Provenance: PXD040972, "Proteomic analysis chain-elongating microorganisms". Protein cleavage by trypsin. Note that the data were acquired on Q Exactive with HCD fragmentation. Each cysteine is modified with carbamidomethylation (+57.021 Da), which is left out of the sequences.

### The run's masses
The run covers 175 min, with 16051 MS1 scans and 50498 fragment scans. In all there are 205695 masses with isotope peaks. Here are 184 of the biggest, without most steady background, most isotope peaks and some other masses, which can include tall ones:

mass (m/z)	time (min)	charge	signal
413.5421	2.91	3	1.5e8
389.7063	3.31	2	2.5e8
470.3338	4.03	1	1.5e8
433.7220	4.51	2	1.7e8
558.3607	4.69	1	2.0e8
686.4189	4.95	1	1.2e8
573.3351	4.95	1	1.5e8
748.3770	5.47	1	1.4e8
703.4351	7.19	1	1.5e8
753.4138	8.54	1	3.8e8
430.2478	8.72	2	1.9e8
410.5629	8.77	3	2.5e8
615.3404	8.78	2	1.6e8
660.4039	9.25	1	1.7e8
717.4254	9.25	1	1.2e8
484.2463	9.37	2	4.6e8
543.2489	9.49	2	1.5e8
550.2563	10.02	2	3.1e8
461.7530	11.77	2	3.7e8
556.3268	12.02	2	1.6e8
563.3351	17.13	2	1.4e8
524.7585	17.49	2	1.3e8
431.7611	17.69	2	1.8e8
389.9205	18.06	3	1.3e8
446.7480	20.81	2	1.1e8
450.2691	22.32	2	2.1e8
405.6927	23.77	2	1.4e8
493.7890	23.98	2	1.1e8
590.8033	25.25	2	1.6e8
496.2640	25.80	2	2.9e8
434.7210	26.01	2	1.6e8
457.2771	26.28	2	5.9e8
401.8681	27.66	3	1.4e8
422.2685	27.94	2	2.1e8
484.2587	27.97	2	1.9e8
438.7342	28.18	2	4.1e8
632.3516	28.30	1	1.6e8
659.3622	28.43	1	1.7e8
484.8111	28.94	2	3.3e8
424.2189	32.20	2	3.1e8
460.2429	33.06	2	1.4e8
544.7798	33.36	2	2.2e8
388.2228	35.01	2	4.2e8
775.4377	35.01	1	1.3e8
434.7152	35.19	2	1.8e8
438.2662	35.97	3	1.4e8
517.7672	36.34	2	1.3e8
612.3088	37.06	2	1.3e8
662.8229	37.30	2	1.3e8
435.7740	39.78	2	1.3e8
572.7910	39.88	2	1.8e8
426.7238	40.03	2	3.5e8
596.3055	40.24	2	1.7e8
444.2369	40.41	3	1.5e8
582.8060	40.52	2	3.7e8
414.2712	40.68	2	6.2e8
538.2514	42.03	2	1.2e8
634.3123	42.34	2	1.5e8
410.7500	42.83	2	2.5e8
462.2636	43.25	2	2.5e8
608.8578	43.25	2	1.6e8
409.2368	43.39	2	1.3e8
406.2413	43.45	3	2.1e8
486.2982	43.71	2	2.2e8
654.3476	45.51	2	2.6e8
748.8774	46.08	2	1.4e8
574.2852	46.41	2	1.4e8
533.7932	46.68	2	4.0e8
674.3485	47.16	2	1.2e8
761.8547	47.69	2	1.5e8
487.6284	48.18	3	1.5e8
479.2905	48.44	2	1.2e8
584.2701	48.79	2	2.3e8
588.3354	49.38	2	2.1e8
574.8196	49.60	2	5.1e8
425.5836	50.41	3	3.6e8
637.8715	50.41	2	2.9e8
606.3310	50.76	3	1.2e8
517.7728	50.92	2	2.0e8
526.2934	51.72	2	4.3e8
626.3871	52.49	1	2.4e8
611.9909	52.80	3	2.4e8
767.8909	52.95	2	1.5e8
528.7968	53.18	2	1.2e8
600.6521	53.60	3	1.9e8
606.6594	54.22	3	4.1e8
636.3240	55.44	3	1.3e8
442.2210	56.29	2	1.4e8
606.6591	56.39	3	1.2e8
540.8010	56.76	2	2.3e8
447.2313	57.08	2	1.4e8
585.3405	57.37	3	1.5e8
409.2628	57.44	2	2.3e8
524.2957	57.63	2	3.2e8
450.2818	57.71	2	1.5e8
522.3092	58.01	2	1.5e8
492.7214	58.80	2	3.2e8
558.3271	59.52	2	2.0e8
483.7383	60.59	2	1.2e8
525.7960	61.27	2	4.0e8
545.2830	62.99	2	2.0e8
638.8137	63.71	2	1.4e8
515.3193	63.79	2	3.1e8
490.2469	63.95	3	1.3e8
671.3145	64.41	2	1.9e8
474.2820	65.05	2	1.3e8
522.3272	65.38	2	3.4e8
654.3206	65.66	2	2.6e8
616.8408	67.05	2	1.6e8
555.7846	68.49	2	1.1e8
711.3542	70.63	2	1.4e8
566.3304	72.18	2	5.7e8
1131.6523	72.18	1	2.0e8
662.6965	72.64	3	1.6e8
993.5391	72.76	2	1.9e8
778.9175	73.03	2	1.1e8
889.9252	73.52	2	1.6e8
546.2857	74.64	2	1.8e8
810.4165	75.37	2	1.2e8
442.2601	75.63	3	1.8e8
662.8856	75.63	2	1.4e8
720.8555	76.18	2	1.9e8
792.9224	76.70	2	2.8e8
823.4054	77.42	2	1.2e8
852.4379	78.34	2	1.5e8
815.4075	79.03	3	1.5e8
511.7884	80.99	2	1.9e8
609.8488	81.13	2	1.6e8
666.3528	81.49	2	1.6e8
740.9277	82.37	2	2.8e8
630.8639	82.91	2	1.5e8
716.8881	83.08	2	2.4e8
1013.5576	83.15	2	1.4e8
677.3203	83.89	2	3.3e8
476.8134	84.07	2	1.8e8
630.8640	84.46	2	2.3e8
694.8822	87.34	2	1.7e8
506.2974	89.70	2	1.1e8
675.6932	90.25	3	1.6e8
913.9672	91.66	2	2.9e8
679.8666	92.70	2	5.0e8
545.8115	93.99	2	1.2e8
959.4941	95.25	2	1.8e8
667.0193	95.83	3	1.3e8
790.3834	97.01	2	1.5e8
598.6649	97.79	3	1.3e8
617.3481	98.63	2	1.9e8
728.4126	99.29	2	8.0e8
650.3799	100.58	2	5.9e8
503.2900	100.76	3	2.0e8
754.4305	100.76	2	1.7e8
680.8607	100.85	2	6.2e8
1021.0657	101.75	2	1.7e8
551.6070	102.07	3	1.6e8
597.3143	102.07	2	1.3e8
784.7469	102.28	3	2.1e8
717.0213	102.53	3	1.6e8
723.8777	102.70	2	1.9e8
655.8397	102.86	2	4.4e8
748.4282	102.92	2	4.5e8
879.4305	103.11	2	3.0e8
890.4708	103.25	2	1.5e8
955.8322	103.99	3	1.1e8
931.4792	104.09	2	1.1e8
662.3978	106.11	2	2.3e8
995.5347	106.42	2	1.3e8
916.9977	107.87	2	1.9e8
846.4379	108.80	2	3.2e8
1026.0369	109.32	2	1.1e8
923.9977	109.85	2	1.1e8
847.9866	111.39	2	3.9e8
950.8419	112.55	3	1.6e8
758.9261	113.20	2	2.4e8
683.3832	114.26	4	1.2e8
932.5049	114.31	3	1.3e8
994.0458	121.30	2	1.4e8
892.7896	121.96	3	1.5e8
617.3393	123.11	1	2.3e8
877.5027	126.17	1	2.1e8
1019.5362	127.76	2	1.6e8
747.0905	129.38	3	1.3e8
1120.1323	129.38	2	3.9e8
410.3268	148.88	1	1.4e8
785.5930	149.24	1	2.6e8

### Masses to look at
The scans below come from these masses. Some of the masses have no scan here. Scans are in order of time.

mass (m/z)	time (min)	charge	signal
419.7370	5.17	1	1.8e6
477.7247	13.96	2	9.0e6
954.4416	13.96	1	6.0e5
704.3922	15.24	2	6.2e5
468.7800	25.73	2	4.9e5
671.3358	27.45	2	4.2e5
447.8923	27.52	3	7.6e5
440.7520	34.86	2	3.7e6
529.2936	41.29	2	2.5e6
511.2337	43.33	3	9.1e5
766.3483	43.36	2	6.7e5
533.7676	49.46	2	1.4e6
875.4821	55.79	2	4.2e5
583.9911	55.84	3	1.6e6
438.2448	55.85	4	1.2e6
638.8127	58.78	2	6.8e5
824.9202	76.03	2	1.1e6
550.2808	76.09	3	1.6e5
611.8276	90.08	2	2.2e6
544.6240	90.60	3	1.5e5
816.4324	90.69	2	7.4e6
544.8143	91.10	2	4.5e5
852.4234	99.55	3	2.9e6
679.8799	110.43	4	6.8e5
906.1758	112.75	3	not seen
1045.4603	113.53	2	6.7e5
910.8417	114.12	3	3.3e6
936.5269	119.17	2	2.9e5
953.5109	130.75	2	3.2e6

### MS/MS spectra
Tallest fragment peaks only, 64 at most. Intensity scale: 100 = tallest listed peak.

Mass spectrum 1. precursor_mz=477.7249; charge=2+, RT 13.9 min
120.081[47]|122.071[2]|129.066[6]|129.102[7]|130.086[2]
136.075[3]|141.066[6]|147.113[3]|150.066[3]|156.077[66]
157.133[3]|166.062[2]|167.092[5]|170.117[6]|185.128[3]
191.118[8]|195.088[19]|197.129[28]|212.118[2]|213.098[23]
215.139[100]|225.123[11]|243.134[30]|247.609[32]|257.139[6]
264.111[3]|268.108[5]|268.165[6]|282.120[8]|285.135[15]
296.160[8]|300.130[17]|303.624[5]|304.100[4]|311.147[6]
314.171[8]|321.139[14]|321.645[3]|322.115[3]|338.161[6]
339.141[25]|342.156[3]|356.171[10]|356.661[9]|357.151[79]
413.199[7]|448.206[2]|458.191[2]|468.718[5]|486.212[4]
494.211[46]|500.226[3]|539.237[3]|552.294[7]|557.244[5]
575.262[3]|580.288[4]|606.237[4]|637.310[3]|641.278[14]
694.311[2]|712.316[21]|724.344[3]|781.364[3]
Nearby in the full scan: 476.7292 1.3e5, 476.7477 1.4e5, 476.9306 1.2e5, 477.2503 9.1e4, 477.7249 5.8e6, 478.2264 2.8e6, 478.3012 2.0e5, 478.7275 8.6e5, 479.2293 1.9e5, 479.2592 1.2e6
Likeliest peptide: ELAFHGSGH
How sure: secure
Peak labels: 120.081 F immonium | 156.077 y1 | 157.133 internal LA-CO | 185.128 internal LA | 195.088 y2-H2O | 213.098 y2 | 215.139 a2 | 225.123 b2-H2O | 243.134 b2 | 247.609 y5++ | 257.139 internal FH-CO | 282.120 y3-H2O | 285.135 internal FH | 296.160 b3-H2O | 300.130 y3 | 314.171 b3 | 321.139 y6++ | 339.141 y4-H2O | 342.156 internal FHG | 356.171 internal AFH | 356.661 y7++ | 357.151 y4 | 413.199 y8++ | 468.718 precursor-H2O++ | 494.211 y5 | 580.288 b5-H2O | 637.310 b6-H2O | 641.278 y6 | 694.311 y7-H2O | 712.316 y7 | 724.344 b7-H2O | 781.364 b8-H2O

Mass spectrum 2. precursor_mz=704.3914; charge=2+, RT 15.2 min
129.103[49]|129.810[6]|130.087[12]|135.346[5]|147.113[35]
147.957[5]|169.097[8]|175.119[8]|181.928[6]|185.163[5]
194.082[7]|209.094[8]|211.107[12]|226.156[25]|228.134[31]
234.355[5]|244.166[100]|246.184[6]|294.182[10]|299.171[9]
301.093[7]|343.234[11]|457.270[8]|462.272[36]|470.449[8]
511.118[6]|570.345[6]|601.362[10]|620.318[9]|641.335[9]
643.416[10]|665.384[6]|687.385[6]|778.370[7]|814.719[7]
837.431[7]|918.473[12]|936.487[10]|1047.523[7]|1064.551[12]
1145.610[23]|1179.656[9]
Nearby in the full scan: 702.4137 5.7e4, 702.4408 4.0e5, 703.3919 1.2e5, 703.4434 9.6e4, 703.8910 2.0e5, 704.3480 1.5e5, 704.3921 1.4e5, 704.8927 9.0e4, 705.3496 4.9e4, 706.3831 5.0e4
Likeliest peptide: VQANLDHTGKVPK isolated at M+1
How sure: secure
Peak labels: 129.103 y1-H2O | 130.087 y1-NH3 | 147.113 y1 | 211.107 b2-NH3 | 226.156 y2-H2O | 228.134 b2 | 244.166 y2 | 299.171 b3 | 343.234 y3 | 1047.523 b10-NH3 | 1064.551 b10 | 1145.610 b11-H2O | 1179.656 y11

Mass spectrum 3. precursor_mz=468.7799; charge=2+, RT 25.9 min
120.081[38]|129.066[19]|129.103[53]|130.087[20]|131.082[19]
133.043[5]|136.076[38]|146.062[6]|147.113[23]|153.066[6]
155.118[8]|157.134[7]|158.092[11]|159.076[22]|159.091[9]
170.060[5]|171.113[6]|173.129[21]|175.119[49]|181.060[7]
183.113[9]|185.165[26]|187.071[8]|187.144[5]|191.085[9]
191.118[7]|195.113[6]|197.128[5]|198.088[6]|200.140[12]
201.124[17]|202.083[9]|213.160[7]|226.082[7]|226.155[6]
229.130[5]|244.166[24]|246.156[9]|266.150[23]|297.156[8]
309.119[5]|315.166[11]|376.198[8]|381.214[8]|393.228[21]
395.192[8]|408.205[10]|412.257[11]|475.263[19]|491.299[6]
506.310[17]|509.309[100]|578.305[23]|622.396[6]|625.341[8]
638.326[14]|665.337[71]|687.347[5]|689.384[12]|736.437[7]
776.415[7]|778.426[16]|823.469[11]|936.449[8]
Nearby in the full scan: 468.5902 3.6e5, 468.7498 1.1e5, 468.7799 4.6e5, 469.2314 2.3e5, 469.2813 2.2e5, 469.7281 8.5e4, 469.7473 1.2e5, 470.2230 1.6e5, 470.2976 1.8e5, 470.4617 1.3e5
Likeliest peptide: LSNIPPAPK
How sure: secure
Peak labels: 129.103 y1-H2O | 130.087 y1-NH3 | 147.113 y1 | 173.129 a2 | 183.113 b2-H2O | 201.124 b2 | 226.155 y2-H2O | 244.166 y2 | 266.150 internal PPA | 297.156 b3-H2O | 315.166 b3 | 412.257 y4 | 509.309 y5 | 622.396 y6 | 736.437 y7 | 823.469 y8

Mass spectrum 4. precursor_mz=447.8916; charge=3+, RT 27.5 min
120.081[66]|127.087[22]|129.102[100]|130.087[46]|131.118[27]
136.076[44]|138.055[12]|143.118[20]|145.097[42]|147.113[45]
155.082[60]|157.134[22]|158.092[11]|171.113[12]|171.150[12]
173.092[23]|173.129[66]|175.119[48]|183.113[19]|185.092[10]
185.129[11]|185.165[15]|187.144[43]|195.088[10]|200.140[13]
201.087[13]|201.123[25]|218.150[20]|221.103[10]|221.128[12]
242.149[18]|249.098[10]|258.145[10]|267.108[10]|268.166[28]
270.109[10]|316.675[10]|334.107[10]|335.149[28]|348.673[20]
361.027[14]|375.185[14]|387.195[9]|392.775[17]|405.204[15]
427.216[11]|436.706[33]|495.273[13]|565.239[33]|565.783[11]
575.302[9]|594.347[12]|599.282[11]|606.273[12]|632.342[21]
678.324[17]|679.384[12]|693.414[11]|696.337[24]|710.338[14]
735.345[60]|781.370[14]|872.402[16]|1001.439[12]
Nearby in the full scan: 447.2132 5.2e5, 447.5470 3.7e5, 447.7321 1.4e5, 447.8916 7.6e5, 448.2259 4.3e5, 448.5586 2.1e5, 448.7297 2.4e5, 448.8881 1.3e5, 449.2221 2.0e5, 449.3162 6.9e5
Likeliest peptide: LQVEHGITECR
How sure: secure
Peak labels: 158.092 y1-NH3 | 175.119 y1 | 242.149 b2 | 335.149 y2 | 436.706 y7++ | 565.239 y4 | 606.273 y10-NH3++ | 678.324 y5 | 735.345 y6 | 872.402 y7 | 1001.439 y8

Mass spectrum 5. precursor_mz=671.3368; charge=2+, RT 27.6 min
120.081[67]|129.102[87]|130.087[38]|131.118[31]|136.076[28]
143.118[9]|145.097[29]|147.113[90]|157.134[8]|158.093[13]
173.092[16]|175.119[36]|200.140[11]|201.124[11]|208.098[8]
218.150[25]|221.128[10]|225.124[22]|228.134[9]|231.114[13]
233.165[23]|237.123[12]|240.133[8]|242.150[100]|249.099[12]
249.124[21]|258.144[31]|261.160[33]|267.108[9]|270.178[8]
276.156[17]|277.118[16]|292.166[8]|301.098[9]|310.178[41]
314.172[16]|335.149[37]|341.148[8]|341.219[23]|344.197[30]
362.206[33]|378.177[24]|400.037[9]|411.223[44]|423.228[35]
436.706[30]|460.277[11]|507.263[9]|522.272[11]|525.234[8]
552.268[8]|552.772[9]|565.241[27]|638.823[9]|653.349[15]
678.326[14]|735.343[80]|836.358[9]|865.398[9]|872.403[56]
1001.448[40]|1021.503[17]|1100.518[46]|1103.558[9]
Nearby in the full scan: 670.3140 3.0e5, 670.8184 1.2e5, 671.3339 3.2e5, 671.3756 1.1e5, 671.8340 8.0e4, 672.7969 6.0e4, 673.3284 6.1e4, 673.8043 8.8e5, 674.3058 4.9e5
The same neutral mass as scan 4, at another charge and at about the same time. Recurring here: scan 4's y1, y2, y4, y5, y6, y7, y7++ and y8.
Likeliest peptide: LQVEHGITECR
How sure: probable
Peak labels: 158.093 y1-NH3 | 175.119 y1 | 225.124 b2-NH3 | 242.150 b2 | 335.149 y2 | 341.219 b3 | 436.706 y7++ | 565.241 y4 | 678.326 y5 | 735.343 y6 | 872.403 y7 | 1001.448 y8 | 1100.518 y9

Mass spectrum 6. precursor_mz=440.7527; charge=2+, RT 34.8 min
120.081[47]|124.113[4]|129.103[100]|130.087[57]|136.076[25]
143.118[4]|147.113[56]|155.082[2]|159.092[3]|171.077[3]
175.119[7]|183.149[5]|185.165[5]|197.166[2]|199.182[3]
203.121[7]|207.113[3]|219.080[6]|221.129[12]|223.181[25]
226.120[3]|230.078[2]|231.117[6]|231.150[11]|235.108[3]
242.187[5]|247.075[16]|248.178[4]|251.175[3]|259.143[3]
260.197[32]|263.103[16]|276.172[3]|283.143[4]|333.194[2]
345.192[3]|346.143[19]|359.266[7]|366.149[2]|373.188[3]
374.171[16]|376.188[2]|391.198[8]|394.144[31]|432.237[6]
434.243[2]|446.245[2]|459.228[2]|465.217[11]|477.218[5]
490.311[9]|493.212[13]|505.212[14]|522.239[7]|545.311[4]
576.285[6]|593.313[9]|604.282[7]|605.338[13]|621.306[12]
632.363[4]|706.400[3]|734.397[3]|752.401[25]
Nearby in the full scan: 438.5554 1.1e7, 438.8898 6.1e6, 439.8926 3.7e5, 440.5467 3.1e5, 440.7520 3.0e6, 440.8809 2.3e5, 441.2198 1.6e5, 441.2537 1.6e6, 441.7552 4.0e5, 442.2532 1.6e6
Likeliest peptide: KFDMVIK
How sure: secure
Peak labels: 120.081 F immonium | 129.103 y1-H2O | 130.087 y1-NH3 | 147.113 y1 | 203.121 internal MV-CO | 219.080 internal DM-CO | 231.117 internal MV | 235.108 internal FD-CO | 242.187 y2-H2O | 247.075 internal DM | 248.178 a2 | 259.143 b2-NH3 | 260.197 y2 | 263.103 internal FD | 276.172 b2 | 346.143 internal DMV | 359.266 y3 | 373.188 b3-H2O | 374.171 b3-NH3 | 391.198 b3 | 394.144 internal FDM | 432.237 precursor-NH3++ | 459.228 internal DMVI | 490.311 y4 | 493.212 internal FDMV | 505.212 b4-NH3 | 522.239 b4 | 593.313 a5 | 604.282 b5-NH3 | 605.338 y5 | 621.306 b5 | 706.400 a6 | 734.397 b6 | 752.401 y6

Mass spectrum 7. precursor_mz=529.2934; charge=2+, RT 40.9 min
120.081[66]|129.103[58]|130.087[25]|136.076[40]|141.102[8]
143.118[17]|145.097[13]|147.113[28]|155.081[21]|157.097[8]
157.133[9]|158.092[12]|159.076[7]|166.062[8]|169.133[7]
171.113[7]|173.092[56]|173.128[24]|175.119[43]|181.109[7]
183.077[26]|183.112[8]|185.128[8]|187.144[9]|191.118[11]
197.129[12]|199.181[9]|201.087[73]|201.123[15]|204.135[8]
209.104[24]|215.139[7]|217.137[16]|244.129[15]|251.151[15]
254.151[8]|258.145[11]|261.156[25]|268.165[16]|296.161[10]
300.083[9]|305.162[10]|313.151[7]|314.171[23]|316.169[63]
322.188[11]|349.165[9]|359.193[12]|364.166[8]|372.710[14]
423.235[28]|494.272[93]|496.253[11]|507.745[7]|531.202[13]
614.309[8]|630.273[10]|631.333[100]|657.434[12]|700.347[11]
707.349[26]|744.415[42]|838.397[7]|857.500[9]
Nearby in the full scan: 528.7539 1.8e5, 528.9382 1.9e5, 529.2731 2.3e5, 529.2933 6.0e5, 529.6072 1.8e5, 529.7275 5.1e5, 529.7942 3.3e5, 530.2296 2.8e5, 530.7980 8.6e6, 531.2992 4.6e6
Likeliest peptide: E(me)GLLHATFR
How sure: probable
Peak labels: 120.081 F immonium | 143.118 internal GL-CO | 158.092 y1-NH3 | 171.113 internal GL | 173.092 a2 | 175.119 y1 | 181.109 internal HA-CO | 183.077 b2-H2O | 201.087 b2 | 209.104 internal HA | 251.151 internal LH | 296.161 b3-H2O | 305.162 y2-NH3 | 314.171 b3 | 316.169 y5++ | 322.188 y2 | 372.710 y6++ | 423.235 y3 | 494.272 y4 | 614.309 y5-NH3 | 631.333 y5 | 744.415 y6 | 857.500 y7

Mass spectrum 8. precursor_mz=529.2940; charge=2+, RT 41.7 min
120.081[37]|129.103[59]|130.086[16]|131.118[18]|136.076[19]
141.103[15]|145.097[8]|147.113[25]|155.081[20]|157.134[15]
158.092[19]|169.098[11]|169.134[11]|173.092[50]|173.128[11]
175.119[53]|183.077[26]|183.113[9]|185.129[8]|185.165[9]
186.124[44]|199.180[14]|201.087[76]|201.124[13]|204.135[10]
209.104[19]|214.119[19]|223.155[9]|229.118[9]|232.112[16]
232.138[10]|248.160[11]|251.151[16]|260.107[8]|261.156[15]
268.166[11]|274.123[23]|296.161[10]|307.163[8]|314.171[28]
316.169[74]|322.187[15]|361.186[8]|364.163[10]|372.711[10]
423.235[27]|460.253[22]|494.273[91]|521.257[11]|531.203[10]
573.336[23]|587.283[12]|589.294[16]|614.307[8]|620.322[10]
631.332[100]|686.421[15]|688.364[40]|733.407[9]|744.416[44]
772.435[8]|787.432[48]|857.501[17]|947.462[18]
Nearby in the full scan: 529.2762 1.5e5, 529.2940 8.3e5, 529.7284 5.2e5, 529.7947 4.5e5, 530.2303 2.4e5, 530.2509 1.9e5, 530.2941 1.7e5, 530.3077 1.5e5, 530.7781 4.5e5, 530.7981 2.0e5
The same precursor as scan 7. Recurring here: that scan's y2, y3, y4, y5, y5++, y6, y6++ and y7.
Likeliest peptide: E(me)GLLHATFR
How sure: probable
Peak labels: 120.081 F immonium | 158.092 y1-NH3 | 173.092 a2 | 175.119 y1 | 183.077 b2-H2O | 201.087 b2 | 209.104 internal HA | 223.155 internal LH-CO | 251.151 internal LH | 296.161 b3-H2O | 307.163 y5-H2O++ | 314.171 b3 | 316.169 y5++ | 322.187 y2 | 372.711 y6++ | 423.235 y3 | 494.273 y4 | 614.307 y5-NH3 | 631.332 y5 | 744.416 y6 | 857.501 y7

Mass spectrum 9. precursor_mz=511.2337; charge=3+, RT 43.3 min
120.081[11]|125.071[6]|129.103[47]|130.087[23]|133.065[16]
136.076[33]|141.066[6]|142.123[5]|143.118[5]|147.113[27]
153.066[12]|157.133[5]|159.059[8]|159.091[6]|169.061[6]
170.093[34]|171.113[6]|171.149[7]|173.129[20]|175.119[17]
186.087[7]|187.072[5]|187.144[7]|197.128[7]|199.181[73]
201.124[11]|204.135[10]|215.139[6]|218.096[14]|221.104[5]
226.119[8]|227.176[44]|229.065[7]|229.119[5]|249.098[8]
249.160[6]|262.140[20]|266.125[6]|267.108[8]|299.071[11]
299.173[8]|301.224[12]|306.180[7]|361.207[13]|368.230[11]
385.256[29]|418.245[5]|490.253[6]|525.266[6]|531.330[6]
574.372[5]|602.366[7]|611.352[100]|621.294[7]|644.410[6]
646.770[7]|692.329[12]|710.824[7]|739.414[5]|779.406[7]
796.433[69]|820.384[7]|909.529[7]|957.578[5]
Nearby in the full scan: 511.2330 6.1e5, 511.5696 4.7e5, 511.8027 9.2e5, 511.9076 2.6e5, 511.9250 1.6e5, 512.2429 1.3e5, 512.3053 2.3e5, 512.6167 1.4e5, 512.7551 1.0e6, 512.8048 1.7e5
Likeliest peptide: NMSIEHQAMEVDK
How sure: probable
Peak labels: 129.103 y1-H2O | 130.087 y1-NH3 | 147.113 y1 | 218.096 a2 | 229.065 b2-NH3 | 262.140 y2 | 361.207 y3 | 490.253 y4 | 621.294 y5 | 692.329 y6 | 820.384 y7

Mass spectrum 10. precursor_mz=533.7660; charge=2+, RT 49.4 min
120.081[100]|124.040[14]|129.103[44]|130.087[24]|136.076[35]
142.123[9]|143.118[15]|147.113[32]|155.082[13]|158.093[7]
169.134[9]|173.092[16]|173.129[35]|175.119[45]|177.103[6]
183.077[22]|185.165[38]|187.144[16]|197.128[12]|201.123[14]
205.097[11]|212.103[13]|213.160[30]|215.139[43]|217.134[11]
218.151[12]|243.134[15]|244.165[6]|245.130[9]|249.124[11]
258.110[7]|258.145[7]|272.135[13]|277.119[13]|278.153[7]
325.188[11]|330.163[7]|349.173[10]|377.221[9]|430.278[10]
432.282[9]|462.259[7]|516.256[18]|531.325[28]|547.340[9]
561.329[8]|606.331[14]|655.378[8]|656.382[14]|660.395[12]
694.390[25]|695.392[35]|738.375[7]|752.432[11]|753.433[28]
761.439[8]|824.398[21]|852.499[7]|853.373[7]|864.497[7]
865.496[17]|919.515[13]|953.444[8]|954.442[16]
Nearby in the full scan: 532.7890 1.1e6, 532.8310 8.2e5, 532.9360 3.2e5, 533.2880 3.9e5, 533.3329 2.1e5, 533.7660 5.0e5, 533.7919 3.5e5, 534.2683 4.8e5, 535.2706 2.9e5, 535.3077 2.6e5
Likeliest peptide: IESMASGLMK
How sure: secure
Peak labels: 129.103 y1-H2O | 130.087 y1-NH3 | 147.113 y1 | 215.139 a2 | 243.134 b2 | 278.153 y2 | 330.163 b3 | 606.331 y6 | 824.398 y8 | 953.444 y9

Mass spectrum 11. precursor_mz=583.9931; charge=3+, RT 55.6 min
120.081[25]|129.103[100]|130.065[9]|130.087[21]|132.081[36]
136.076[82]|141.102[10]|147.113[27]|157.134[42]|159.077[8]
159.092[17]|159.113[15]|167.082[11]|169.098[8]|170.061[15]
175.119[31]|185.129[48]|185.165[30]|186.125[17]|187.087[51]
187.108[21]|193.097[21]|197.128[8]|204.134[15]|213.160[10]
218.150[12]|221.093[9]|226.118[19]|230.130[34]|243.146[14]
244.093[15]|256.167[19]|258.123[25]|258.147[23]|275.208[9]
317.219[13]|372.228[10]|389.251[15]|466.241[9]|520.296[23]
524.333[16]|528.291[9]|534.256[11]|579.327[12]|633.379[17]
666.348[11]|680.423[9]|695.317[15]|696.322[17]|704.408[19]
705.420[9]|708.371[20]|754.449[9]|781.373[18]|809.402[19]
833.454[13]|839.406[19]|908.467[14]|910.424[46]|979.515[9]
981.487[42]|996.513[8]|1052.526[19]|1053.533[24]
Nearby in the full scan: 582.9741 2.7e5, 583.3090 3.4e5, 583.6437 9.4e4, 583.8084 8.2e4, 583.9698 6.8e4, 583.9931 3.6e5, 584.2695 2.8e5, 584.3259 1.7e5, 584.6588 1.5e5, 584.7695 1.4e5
Likeliest peptide: VLKDQIGYEALMNKK
How sure: secure
Peak labels: 129.103 y1-H2O | 130.087 y1-NH3 | 136.076 Y immonium | 147.113 y1 | 185.165 a2 | 213.160 b2 | 275.208 y2 | 372.228 y3-NH3 | 389.251 y3 | 520.296 y4 | 633.379 y5 | 704.408 y6 | 754.449 b7 | 833.454 y7 | 996.513 y8 | 1053.533 y9

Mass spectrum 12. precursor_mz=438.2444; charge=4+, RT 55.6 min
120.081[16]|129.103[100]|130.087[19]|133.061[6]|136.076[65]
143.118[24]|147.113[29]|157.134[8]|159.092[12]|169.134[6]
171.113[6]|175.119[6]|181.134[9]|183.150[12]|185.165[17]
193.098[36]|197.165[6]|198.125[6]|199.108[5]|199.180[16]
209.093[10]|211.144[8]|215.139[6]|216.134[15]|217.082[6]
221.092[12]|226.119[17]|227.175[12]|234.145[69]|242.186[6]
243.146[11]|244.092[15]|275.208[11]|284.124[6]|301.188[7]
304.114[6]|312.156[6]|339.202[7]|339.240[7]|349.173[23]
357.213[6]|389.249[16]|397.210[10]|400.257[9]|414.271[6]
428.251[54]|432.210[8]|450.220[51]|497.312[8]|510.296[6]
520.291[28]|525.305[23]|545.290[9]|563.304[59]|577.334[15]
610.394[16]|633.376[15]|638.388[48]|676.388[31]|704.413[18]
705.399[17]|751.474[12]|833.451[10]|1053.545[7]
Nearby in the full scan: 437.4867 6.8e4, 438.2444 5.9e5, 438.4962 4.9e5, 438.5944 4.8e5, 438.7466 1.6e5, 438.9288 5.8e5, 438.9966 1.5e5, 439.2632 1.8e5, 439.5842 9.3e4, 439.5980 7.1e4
Same neutral mass as scan 11, at another charge and at about the same time. Shared peaks include scan 11's y1, y2, y3, y4, y5, y6, y7 and y9.
Likeliest peptide: VLKDQIGYEALMNKK
How sure: secure
Peak labels: 129.103 y1-H2O | 130.087 y1-NH3 | 136.076 Y immonium | 147.113 y1 | 185.165 a2 | 275.208 y2 | 357.213 internal LKD | 389.249 y3 | 520.291 y4 | 633.376 y5 | 704.413 y6 | 833.451 y7 | 1053.545 y9

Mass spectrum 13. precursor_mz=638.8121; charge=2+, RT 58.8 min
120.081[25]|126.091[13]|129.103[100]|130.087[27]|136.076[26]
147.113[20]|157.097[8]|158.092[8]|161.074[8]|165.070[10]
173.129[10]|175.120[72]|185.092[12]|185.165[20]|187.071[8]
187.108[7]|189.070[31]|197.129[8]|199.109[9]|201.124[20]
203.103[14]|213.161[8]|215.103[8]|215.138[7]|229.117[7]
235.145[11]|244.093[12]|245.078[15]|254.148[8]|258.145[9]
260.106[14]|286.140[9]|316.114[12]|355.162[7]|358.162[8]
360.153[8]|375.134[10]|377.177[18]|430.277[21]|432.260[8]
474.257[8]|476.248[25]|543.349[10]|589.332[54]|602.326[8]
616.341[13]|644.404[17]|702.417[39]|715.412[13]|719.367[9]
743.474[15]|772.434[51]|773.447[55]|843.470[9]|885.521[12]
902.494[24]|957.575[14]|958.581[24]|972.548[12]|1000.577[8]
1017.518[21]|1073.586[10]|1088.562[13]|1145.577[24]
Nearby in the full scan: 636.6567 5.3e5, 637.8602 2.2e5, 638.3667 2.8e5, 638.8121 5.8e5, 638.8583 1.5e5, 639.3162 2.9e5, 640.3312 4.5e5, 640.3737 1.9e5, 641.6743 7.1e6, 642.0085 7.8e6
Likeliest peptide: MGADEAILVSDR
How sure: secure
Peak labels: 158.092 y1-NH3 | 161.074 a2 | 175.120 y1 | 189.070 b2 | 244.093 internal GAD | 260.106 b3 | 316.114 internal ADE | 360.153 y3-NH3 | 375.134 b4 | 377.177 y3 | 476.248 y4 | 589.332 y5 | 702.417 y6 | 773.447 y7 | 902.494 y8 | 1017.518 y9 | 1088.562 y10 | 1145.577 y11

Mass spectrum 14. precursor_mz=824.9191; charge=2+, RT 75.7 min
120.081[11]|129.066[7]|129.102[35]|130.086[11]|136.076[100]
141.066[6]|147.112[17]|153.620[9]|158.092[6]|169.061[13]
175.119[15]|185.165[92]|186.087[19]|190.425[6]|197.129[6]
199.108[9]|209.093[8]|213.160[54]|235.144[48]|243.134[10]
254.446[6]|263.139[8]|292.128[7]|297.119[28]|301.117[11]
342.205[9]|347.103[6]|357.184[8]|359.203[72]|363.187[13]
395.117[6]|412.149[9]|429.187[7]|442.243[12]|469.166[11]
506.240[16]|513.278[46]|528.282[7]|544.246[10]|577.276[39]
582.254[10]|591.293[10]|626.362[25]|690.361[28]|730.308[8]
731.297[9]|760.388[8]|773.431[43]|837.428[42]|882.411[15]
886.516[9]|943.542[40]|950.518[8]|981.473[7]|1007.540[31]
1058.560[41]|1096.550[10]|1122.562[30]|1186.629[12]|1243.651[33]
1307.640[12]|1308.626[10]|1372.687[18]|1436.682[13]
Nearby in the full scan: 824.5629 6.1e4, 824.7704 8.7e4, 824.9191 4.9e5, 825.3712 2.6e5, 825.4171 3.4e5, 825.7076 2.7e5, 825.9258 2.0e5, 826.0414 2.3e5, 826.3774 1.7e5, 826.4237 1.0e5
Likeliest peptide: VIEGQN(deam)GLFIAM(ox)PSR
How sure: secure
Peak labels: 120.081 F immonium | 158.092 y1-NH3 | 175.119 y1 | 185.165 a2 | 213.160 b2 | 301.117 internal GQN(deam) | 342.205 b3 | 359.203 y3 | 442.243 y4-CH4SO | 506.240 y4 | 513.278 y5-CH4SO | 577.276 y5 | 626.362 y6-CH4SO | 690.361 y6 | 773.431 y7-CH4SO | 837.428 y7 | 886.516 y8-CH4SO | 943.542 y9-CH4SO | 950.518 y8 | 1007.540 y9 | 1058.560 y10-CH4SO | 1122.562 y10 | 1186.629 y11-CH4SO | 1243.651 y12-CH4SO | 1307.640 y12 | 1372.687 y13-CH4SO | 1436.682 y13

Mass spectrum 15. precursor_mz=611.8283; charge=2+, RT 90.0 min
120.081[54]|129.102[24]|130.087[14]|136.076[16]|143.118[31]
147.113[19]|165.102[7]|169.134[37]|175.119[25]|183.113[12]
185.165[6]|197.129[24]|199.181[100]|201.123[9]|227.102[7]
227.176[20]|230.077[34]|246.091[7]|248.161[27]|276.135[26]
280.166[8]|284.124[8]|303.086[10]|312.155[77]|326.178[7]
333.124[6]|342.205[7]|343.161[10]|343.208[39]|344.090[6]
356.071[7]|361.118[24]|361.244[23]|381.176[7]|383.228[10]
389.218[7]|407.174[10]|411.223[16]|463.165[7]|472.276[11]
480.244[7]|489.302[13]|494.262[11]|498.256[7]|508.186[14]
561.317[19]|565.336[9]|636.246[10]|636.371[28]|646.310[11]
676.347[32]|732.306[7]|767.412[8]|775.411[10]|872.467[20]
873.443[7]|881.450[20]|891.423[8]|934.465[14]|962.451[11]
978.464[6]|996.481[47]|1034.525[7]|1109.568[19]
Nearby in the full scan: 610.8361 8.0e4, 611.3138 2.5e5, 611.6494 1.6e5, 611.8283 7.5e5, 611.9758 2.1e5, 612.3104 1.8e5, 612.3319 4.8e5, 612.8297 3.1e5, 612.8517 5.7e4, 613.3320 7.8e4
Likeliest peptide: ILDNMFQITK
How sure: secure
Peak labels: 120.081 F immonium | 129.102 y1-H2O | 130.087 y1-NH3 | 147.113 y1 | 199.181 a2 | 227.176 b2 | 248.161 y2 | 342.205 b3 | 343.161 internal LDN | 361.118 internal DNM | 361.244 y3 | 389.218 internal FQI | 407.174 internal MFQ | 472.276 y4-NH3 | 489.302 y4 | 508.186 internal DNMF | 636.371 y5 | 767.412 y6 | 881.450 y7 | 978.464 y8-H2O | 996.481 y8 | 1109.568 y9

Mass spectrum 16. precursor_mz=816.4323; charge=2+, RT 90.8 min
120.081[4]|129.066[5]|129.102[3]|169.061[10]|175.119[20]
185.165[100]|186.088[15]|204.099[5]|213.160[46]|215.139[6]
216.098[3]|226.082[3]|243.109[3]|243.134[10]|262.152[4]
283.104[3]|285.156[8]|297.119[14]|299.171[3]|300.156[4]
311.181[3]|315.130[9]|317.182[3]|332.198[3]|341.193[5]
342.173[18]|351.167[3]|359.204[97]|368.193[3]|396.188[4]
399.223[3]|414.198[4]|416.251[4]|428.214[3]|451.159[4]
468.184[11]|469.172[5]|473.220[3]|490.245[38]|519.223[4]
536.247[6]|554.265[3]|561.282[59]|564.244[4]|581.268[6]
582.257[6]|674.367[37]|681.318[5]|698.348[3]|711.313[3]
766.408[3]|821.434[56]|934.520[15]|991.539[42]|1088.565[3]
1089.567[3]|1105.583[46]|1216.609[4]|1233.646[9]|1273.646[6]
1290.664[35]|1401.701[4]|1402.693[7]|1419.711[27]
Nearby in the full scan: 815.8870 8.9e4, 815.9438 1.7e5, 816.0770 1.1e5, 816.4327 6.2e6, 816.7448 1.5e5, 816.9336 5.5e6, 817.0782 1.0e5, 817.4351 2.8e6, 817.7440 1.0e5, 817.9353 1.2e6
Against scan 14, this peptide measures about 16.97 Da lighter. Shared peaks include that scan's b2, y1 and y3. Moved by the same mass: that scan's y10 to 1105.583, y12 to 1290.664, y13 to 1419.711.
Likeliest peptide: VIEGQNGLFIAMPSR
How sure: secure
Peak labels: 120.081 F immonium | 175.119 y1 | 185.165 a2 | 186.088 internal GQ | 213.160 b2 | 215.139 internal IE-CO | 243.109 internal QN | 243.134 internal IE | 262.152 y2 | 285.156 internal NGL | 297.119 internal EGQ-H2O | 300.156 internal IEG | 315.130 internal EGQ | 332.198 internal FIA | 341.193 y3-H2O | 342.173 y3-NH3 | 359.204 y3 | 399.223 b4 | 428.214 internal IEGQ | 473.220 y4-NH3 | 490.245 y4 | 561.282 y5 | 674.367 y6 | 681.318 b7-NH3 | 698.348 b7 | 821.434 y7 | 934.520 y8 | 991.539 y9 | 1088.565 y10-NH3 | 1089.567 y10-NH3 M+1 | 1105.583 y10 | 1216.609 y11-NH3 | 1233.646 y11 | 1290.664 y12 | 1401.701 y13-H2O | 1402.693 y13-H2O M+1 | 1419.711 y13

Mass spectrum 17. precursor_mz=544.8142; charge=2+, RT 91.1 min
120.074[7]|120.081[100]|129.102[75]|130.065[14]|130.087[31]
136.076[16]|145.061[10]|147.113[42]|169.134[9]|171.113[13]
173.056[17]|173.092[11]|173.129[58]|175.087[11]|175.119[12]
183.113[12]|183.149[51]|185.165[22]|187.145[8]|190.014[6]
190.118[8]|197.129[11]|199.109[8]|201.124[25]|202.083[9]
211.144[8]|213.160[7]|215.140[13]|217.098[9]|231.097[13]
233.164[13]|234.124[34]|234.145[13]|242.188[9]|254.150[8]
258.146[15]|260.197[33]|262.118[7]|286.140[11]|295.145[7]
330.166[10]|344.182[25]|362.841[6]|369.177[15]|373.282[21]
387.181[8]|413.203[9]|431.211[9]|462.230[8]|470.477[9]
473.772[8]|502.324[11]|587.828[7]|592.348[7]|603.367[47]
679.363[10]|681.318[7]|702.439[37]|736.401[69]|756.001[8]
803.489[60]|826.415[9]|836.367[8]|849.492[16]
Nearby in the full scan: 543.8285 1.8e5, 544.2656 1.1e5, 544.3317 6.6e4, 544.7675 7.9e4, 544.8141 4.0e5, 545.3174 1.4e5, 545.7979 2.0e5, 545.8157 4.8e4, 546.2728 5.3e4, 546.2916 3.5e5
Likeliest peptide: DGLTVTELLK
How sure: secure
Peak labels: 129.102 y1-H2O | 130.087 y1-NH3 | 145.061 a2 | 147.113 y1 | 173.056 b2 | 242.188 y2-H2O | 258.146 a3 | 260.197 y2 | 286.140 b3 | 330.166 internal VTE | 344.182 internal TEL | 369.177 b4-H2O | 373.282 y3 | 431.211 internal TVTE | 502.324 y4 | 603.367 y5 | 702.439 y6 | 803.489 y7

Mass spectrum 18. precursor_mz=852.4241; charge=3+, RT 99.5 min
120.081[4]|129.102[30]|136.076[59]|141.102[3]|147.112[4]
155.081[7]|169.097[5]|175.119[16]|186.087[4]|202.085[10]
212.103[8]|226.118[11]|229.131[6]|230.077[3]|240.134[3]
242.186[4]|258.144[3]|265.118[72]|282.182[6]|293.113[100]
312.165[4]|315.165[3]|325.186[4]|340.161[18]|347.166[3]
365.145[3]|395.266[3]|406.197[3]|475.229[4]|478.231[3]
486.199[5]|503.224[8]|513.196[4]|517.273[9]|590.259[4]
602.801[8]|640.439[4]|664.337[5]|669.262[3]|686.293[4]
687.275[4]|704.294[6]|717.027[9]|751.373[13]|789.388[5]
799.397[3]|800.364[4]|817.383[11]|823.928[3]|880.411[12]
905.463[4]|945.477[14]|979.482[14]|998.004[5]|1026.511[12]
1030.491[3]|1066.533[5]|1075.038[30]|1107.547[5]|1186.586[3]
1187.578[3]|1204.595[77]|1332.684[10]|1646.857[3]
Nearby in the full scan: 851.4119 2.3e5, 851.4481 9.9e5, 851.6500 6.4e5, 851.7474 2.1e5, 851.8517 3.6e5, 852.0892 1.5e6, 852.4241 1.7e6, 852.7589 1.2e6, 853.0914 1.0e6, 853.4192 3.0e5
Likeliest peptide: YEIPGGQYSNLKPQVESFGLGDR isolated at M+1
How sure: secure
Peak labels: 120.081 F immonium | 136.076 Y immonium | 155.081 internal PG | 175.119 y1 | 186.087 internal GQ | 212.103 internal PGG | 226.118 internal PQ | 242.186 internal LK | 265.118 a2 | 293.113 b2 | 315.165 internal SNL | 325.186 internal PQV | 340.161 internal PGGQ | 347.166 y3 | 365.145 internal YSN | 406.197 b3 | 478.231 internal YSNL | 503.224 internal PGGQY | 517.273 y5 | 590.259 internal PGGQYS | 602.801 y11++ | 664.337 y6 | 717.027 y20+++ | 751.373 y7 | 823.928 y15++ | 880.411 y8 | 905.463 y16++ | 979.482 y9 | 998.004 y18++ | 1026.511 y19++ | 1066.533 y20-NH3++ | 1075.038 y20++ | 1107.547 y10 | 1186.586 y11-H2O | 1187.578 y11-NH3 | 1204.595 y11 | 1332.684 y12 | 1646.857 y15

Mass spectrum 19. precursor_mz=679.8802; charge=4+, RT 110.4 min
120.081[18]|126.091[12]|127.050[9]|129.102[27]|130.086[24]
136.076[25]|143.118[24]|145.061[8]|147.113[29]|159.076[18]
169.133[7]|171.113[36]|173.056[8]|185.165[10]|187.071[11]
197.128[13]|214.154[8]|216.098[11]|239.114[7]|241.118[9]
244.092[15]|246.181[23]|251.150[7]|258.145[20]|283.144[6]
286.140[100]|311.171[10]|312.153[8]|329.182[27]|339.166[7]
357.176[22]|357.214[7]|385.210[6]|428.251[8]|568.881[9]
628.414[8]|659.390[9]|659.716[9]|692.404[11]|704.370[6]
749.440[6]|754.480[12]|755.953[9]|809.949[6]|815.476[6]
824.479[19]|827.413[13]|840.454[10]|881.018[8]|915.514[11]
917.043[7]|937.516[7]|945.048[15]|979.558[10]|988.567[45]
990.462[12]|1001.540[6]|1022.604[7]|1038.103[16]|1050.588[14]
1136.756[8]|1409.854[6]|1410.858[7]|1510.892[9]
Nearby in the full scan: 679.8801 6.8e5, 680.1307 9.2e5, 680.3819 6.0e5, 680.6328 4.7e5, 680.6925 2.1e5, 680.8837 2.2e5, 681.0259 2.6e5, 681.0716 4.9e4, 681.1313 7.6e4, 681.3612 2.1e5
Likeliest peptide: LGDADGLVSGAIHTTGDLLRPGLQIVK
How sure: secure
Peak labels: 127.050 internal SG-H2O | 129.102 y1-H2O | 130.086 y1-NH3 | 143.118 a2 | 145.061 internal SG | 147.113 y1 | 159.076 internal TG | 171.113 b2 | 173.056 internal GD | 187.071 internal DA | 216.098 internal SGA | 239.114 internal HT | 244.092 internal GDA | 246.181 y2 | 251.150 internal IH | 258.145 a3 | 286.140 b3 | 329.182 a4 | 339.166 b4-H2O | 357.176 b4 | 357.214 internal GLVS | 385.210 internal DGLV | 568.881 y10++ | 692.404 y20+++ | 754.480 y7 | 755.953 y14++ | 815.476 y15-H2O++ | 824.479 y15++ | 881.018 y16++ | 945.048 y18++ | 979.558 y19-H2O++ | 988.567 y19++ | 1038.103 y20++ | 1136.756 y10 | 1409.854 y13 | 1410.858 y13 M+1 | 1510.892 y14

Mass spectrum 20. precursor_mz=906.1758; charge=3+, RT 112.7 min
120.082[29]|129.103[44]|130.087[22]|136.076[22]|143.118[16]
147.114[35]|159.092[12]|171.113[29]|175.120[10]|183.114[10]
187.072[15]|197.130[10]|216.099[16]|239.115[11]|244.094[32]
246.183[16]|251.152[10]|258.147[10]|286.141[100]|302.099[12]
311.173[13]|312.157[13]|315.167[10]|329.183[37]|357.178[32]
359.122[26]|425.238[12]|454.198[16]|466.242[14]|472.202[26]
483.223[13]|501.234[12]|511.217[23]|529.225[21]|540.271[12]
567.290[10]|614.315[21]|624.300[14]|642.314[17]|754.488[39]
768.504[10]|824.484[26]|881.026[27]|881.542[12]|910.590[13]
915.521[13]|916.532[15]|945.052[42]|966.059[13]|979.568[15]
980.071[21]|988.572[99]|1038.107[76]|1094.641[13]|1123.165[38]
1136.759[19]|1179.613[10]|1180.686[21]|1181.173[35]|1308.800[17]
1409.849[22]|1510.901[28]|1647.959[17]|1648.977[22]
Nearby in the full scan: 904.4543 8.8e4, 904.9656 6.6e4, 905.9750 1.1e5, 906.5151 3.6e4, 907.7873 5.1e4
The same neutral mass as scan 19, in a different charge state, but 2 min later. Shared peaks include that scan's y10, y13, y14, y15++, y16++, y18++, y19++ and y20++.
Likeliest peptide: LGDADGLVSGAIHTTGDLLRPGLQIVK
How sure: secure
Peak labels: 129.103 y1-H2O | 130.087 y1-NH3 | 143.118 a2 | 147.114 y1 | 171.113 b2 | 187.072 internal DA | 216.099 internal SGA | 239.115 internal HT | 244.094 internal GDA | 246.183 y2 | 251.152 internal IH | 258.147 a3 | 286.141 b3 | 302.099 internal DAD | 315.167 internal VSGA | 329.183 a4 | 357.178 b4 | 359.122 internal GDAD | 454.198 b5-H2O | 472.202 b5 | 501.234 a6 | 511.217 b6-H2O | 529.225 b6 | 614.315 a7 | 624.300 b7-H2O | 642.314 b7 | 754.488 y7 | 824.484 y15++ | 881.026 y16++ | 910.590 y8 | 916.532 y17++ | 945.052 y18++ | 979.568 y19-H2O++ | 980.071 y19-NH3++ | 988.572 y19++ | 1038.107 y20++ | 1094.641 y21++ | 1123.165 y22++ | 1136.759 y10 | 1179.613 b24++ | 1180.686 y23++ | 1308.800 y12 | 1409.849 y13 | 1510.901 y14 | 1647.959 y15

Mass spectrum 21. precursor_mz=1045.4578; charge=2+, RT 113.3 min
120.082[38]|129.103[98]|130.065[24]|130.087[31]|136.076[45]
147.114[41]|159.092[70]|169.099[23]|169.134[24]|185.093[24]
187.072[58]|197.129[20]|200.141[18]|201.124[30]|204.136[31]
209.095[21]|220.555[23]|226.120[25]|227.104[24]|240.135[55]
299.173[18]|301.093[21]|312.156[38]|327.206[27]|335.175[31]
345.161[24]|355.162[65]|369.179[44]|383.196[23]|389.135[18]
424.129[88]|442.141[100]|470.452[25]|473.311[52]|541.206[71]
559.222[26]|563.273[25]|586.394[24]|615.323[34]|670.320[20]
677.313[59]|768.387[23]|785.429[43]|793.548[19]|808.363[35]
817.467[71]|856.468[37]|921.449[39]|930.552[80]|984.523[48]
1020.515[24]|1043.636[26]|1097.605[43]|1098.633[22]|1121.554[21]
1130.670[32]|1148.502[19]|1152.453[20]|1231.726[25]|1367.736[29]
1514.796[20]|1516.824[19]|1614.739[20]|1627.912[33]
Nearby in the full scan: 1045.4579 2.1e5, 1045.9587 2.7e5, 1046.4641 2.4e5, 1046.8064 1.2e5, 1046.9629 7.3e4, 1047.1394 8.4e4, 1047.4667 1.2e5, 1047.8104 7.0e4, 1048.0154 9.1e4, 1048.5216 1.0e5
Likeliest peptide: CGGTTVDDYTVIMGGPMMGK
How sure: probable
Peak labels: 129.103 y1-H2O | 130.087 y1-NH3 | 136.076 Y immonium | 147.114 y1 | 204.136 y2 | 335.175 y3 | 563.273 y5 | 677.313 y7 | 808.363 y8 | 921.449 y9 | 1020.515 y10 | 1121.554 y11

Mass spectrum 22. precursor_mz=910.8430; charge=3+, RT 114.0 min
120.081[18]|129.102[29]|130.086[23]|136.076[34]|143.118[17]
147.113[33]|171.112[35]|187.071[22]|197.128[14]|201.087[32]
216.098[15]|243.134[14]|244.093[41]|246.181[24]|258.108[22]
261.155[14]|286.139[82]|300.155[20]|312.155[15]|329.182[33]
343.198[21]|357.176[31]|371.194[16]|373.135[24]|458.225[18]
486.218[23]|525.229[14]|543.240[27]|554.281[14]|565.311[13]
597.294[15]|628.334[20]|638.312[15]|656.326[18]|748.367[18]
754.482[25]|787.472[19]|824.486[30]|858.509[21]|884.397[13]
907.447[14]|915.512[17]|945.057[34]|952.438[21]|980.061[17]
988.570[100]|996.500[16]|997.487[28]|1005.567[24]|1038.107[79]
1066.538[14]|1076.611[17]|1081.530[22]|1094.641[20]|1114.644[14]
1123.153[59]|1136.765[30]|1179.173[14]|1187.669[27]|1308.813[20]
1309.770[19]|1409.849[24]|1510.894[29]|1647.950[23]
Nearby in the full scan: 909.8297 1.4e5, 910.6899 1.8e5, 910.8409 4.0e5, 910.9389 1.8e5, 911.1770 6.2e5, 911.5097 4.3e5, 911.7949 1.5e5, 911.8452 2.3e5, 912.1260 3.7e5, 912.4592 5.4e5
Likeliest peptide: no reliable match

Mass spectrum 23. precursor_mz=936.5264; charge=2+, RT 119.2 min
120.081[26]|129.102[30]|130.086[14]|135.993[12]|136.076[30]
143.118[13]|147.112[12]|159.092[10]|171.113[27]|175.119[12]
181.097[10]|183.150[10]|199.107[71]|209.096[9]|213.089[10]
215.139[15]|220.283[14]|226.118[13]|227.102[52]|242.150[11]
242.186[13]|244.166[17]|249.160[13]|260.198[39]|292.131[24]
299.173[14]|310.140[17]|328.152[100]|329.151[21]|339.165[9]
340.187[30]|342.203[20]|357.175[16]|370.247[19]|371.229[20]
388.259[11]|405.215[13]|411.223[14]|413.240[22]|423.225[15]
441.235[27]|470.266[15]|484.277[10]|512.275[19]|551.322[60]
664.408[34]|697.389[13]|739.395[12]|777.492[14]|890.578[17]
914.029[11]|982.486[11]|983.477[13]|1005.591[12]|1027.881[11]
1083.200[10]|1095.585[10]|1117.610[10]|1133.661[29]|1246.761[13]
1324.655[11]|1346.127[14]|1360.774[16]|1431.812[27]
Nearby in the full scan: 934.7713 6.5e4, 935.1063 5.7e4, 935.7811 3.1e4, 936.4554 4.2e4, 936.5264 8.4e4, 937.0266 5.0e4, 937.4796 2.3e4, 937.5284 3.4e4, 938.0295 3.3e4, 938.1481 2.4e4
Likeliest peptide: TPEIANLQDLLIYQLK
How sure: secure
Peak labels: 129.102 y1-H2O | 130.086 y1-NH3 | 136.076 Y immonium | 147.112 y1 | 171.113 a2 | 181.097 b2-H2O | 199.107 b2 | 227.102 internal PE | 242.150 internal LQ | 242.186 y2-H2O | 260.198 y2 | 292.131 internal YQ | 299.173 internal IAN | 310.140 b3-H2O | 328.152 b3 | 340.187 internal PEI | 342.203 internal DLL | 357.175 internal LQD | 370.247 y3-H2O | 371.229 y3-NH3 | 388.259 y3 | 405.215 internal IYQ | 411.223 internal PEIA | 413.240 a4 | 423.225 b4-H2O | 441.235 b4 | 470.266 internal LQDL | 484.277 a5 | 512.275 b5 | 551.322 y4 | 664.408 y5 | 739.395 b7 | 777.492 y6 | 890.578 y7 | 982.486 b9 | 1005.591 y8 | 1095.585 b10 | 1133.661 y9 | 1246.761 y10 | 1360.774 y11 | 1431.812 y12

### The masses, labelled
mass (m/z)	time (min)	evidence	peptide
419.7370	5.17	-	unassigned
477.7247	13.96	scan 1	ELAFHGSGH
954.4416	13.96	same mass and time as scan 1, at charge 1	ELAFHGSGH
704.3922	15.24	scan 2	VQANLDHTGKVPK isolated at M+1
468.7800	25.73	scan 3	LSNIPPAPK
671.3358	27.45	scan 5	LQVEHGITECR
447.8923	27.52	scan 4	LQVEHGITECR
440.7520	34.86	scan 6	KFDMVIK
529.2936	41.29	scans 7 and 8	E(me)GLLHATFR
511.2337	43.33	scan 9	NMSIEHQAMEVDK
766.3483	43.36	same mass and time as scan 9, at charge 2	NMSIEHQAMEVDK
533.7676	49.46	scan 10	IESMASGLMK
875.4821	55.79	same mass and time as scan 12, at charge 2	VLKDQIGYEALMNKK
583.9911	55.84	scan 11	VLKDQIGYEALMNKK
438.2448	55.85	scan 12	VLKDQIGYEALMNKK
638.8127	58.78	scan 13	MGADEAILVSDR
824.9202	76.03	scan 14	VIEGQN(deam)GLFIAM(ox)PSR
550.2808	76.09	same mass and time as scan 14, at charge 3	VIEGQN(deam)GLFIAM(ox)PSR
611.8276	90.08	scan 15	ILDNMFQITK
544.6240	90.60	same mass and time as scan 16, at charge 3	VIEGQNGLFIAMPSR
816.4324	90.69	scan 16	VIEGQNGLFIAMPSR
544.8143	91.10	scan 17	DGLTVTELLK
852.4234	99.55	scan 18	YEIPGGQYSNLKPQVESFGLGDR isolated at M+1
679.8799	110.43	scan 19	LGDADGLVSGAIHTTGDLLRPGLQIVK
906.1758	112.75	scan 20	LGDADGLVSGAIHTTGDLLRPGLQIVK
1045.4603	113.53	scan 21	CGGTTVDDYTVIMGGPMMGK
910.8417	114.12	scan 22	unassigned
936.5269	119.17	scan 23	TPEIANLQDLLIYQLK
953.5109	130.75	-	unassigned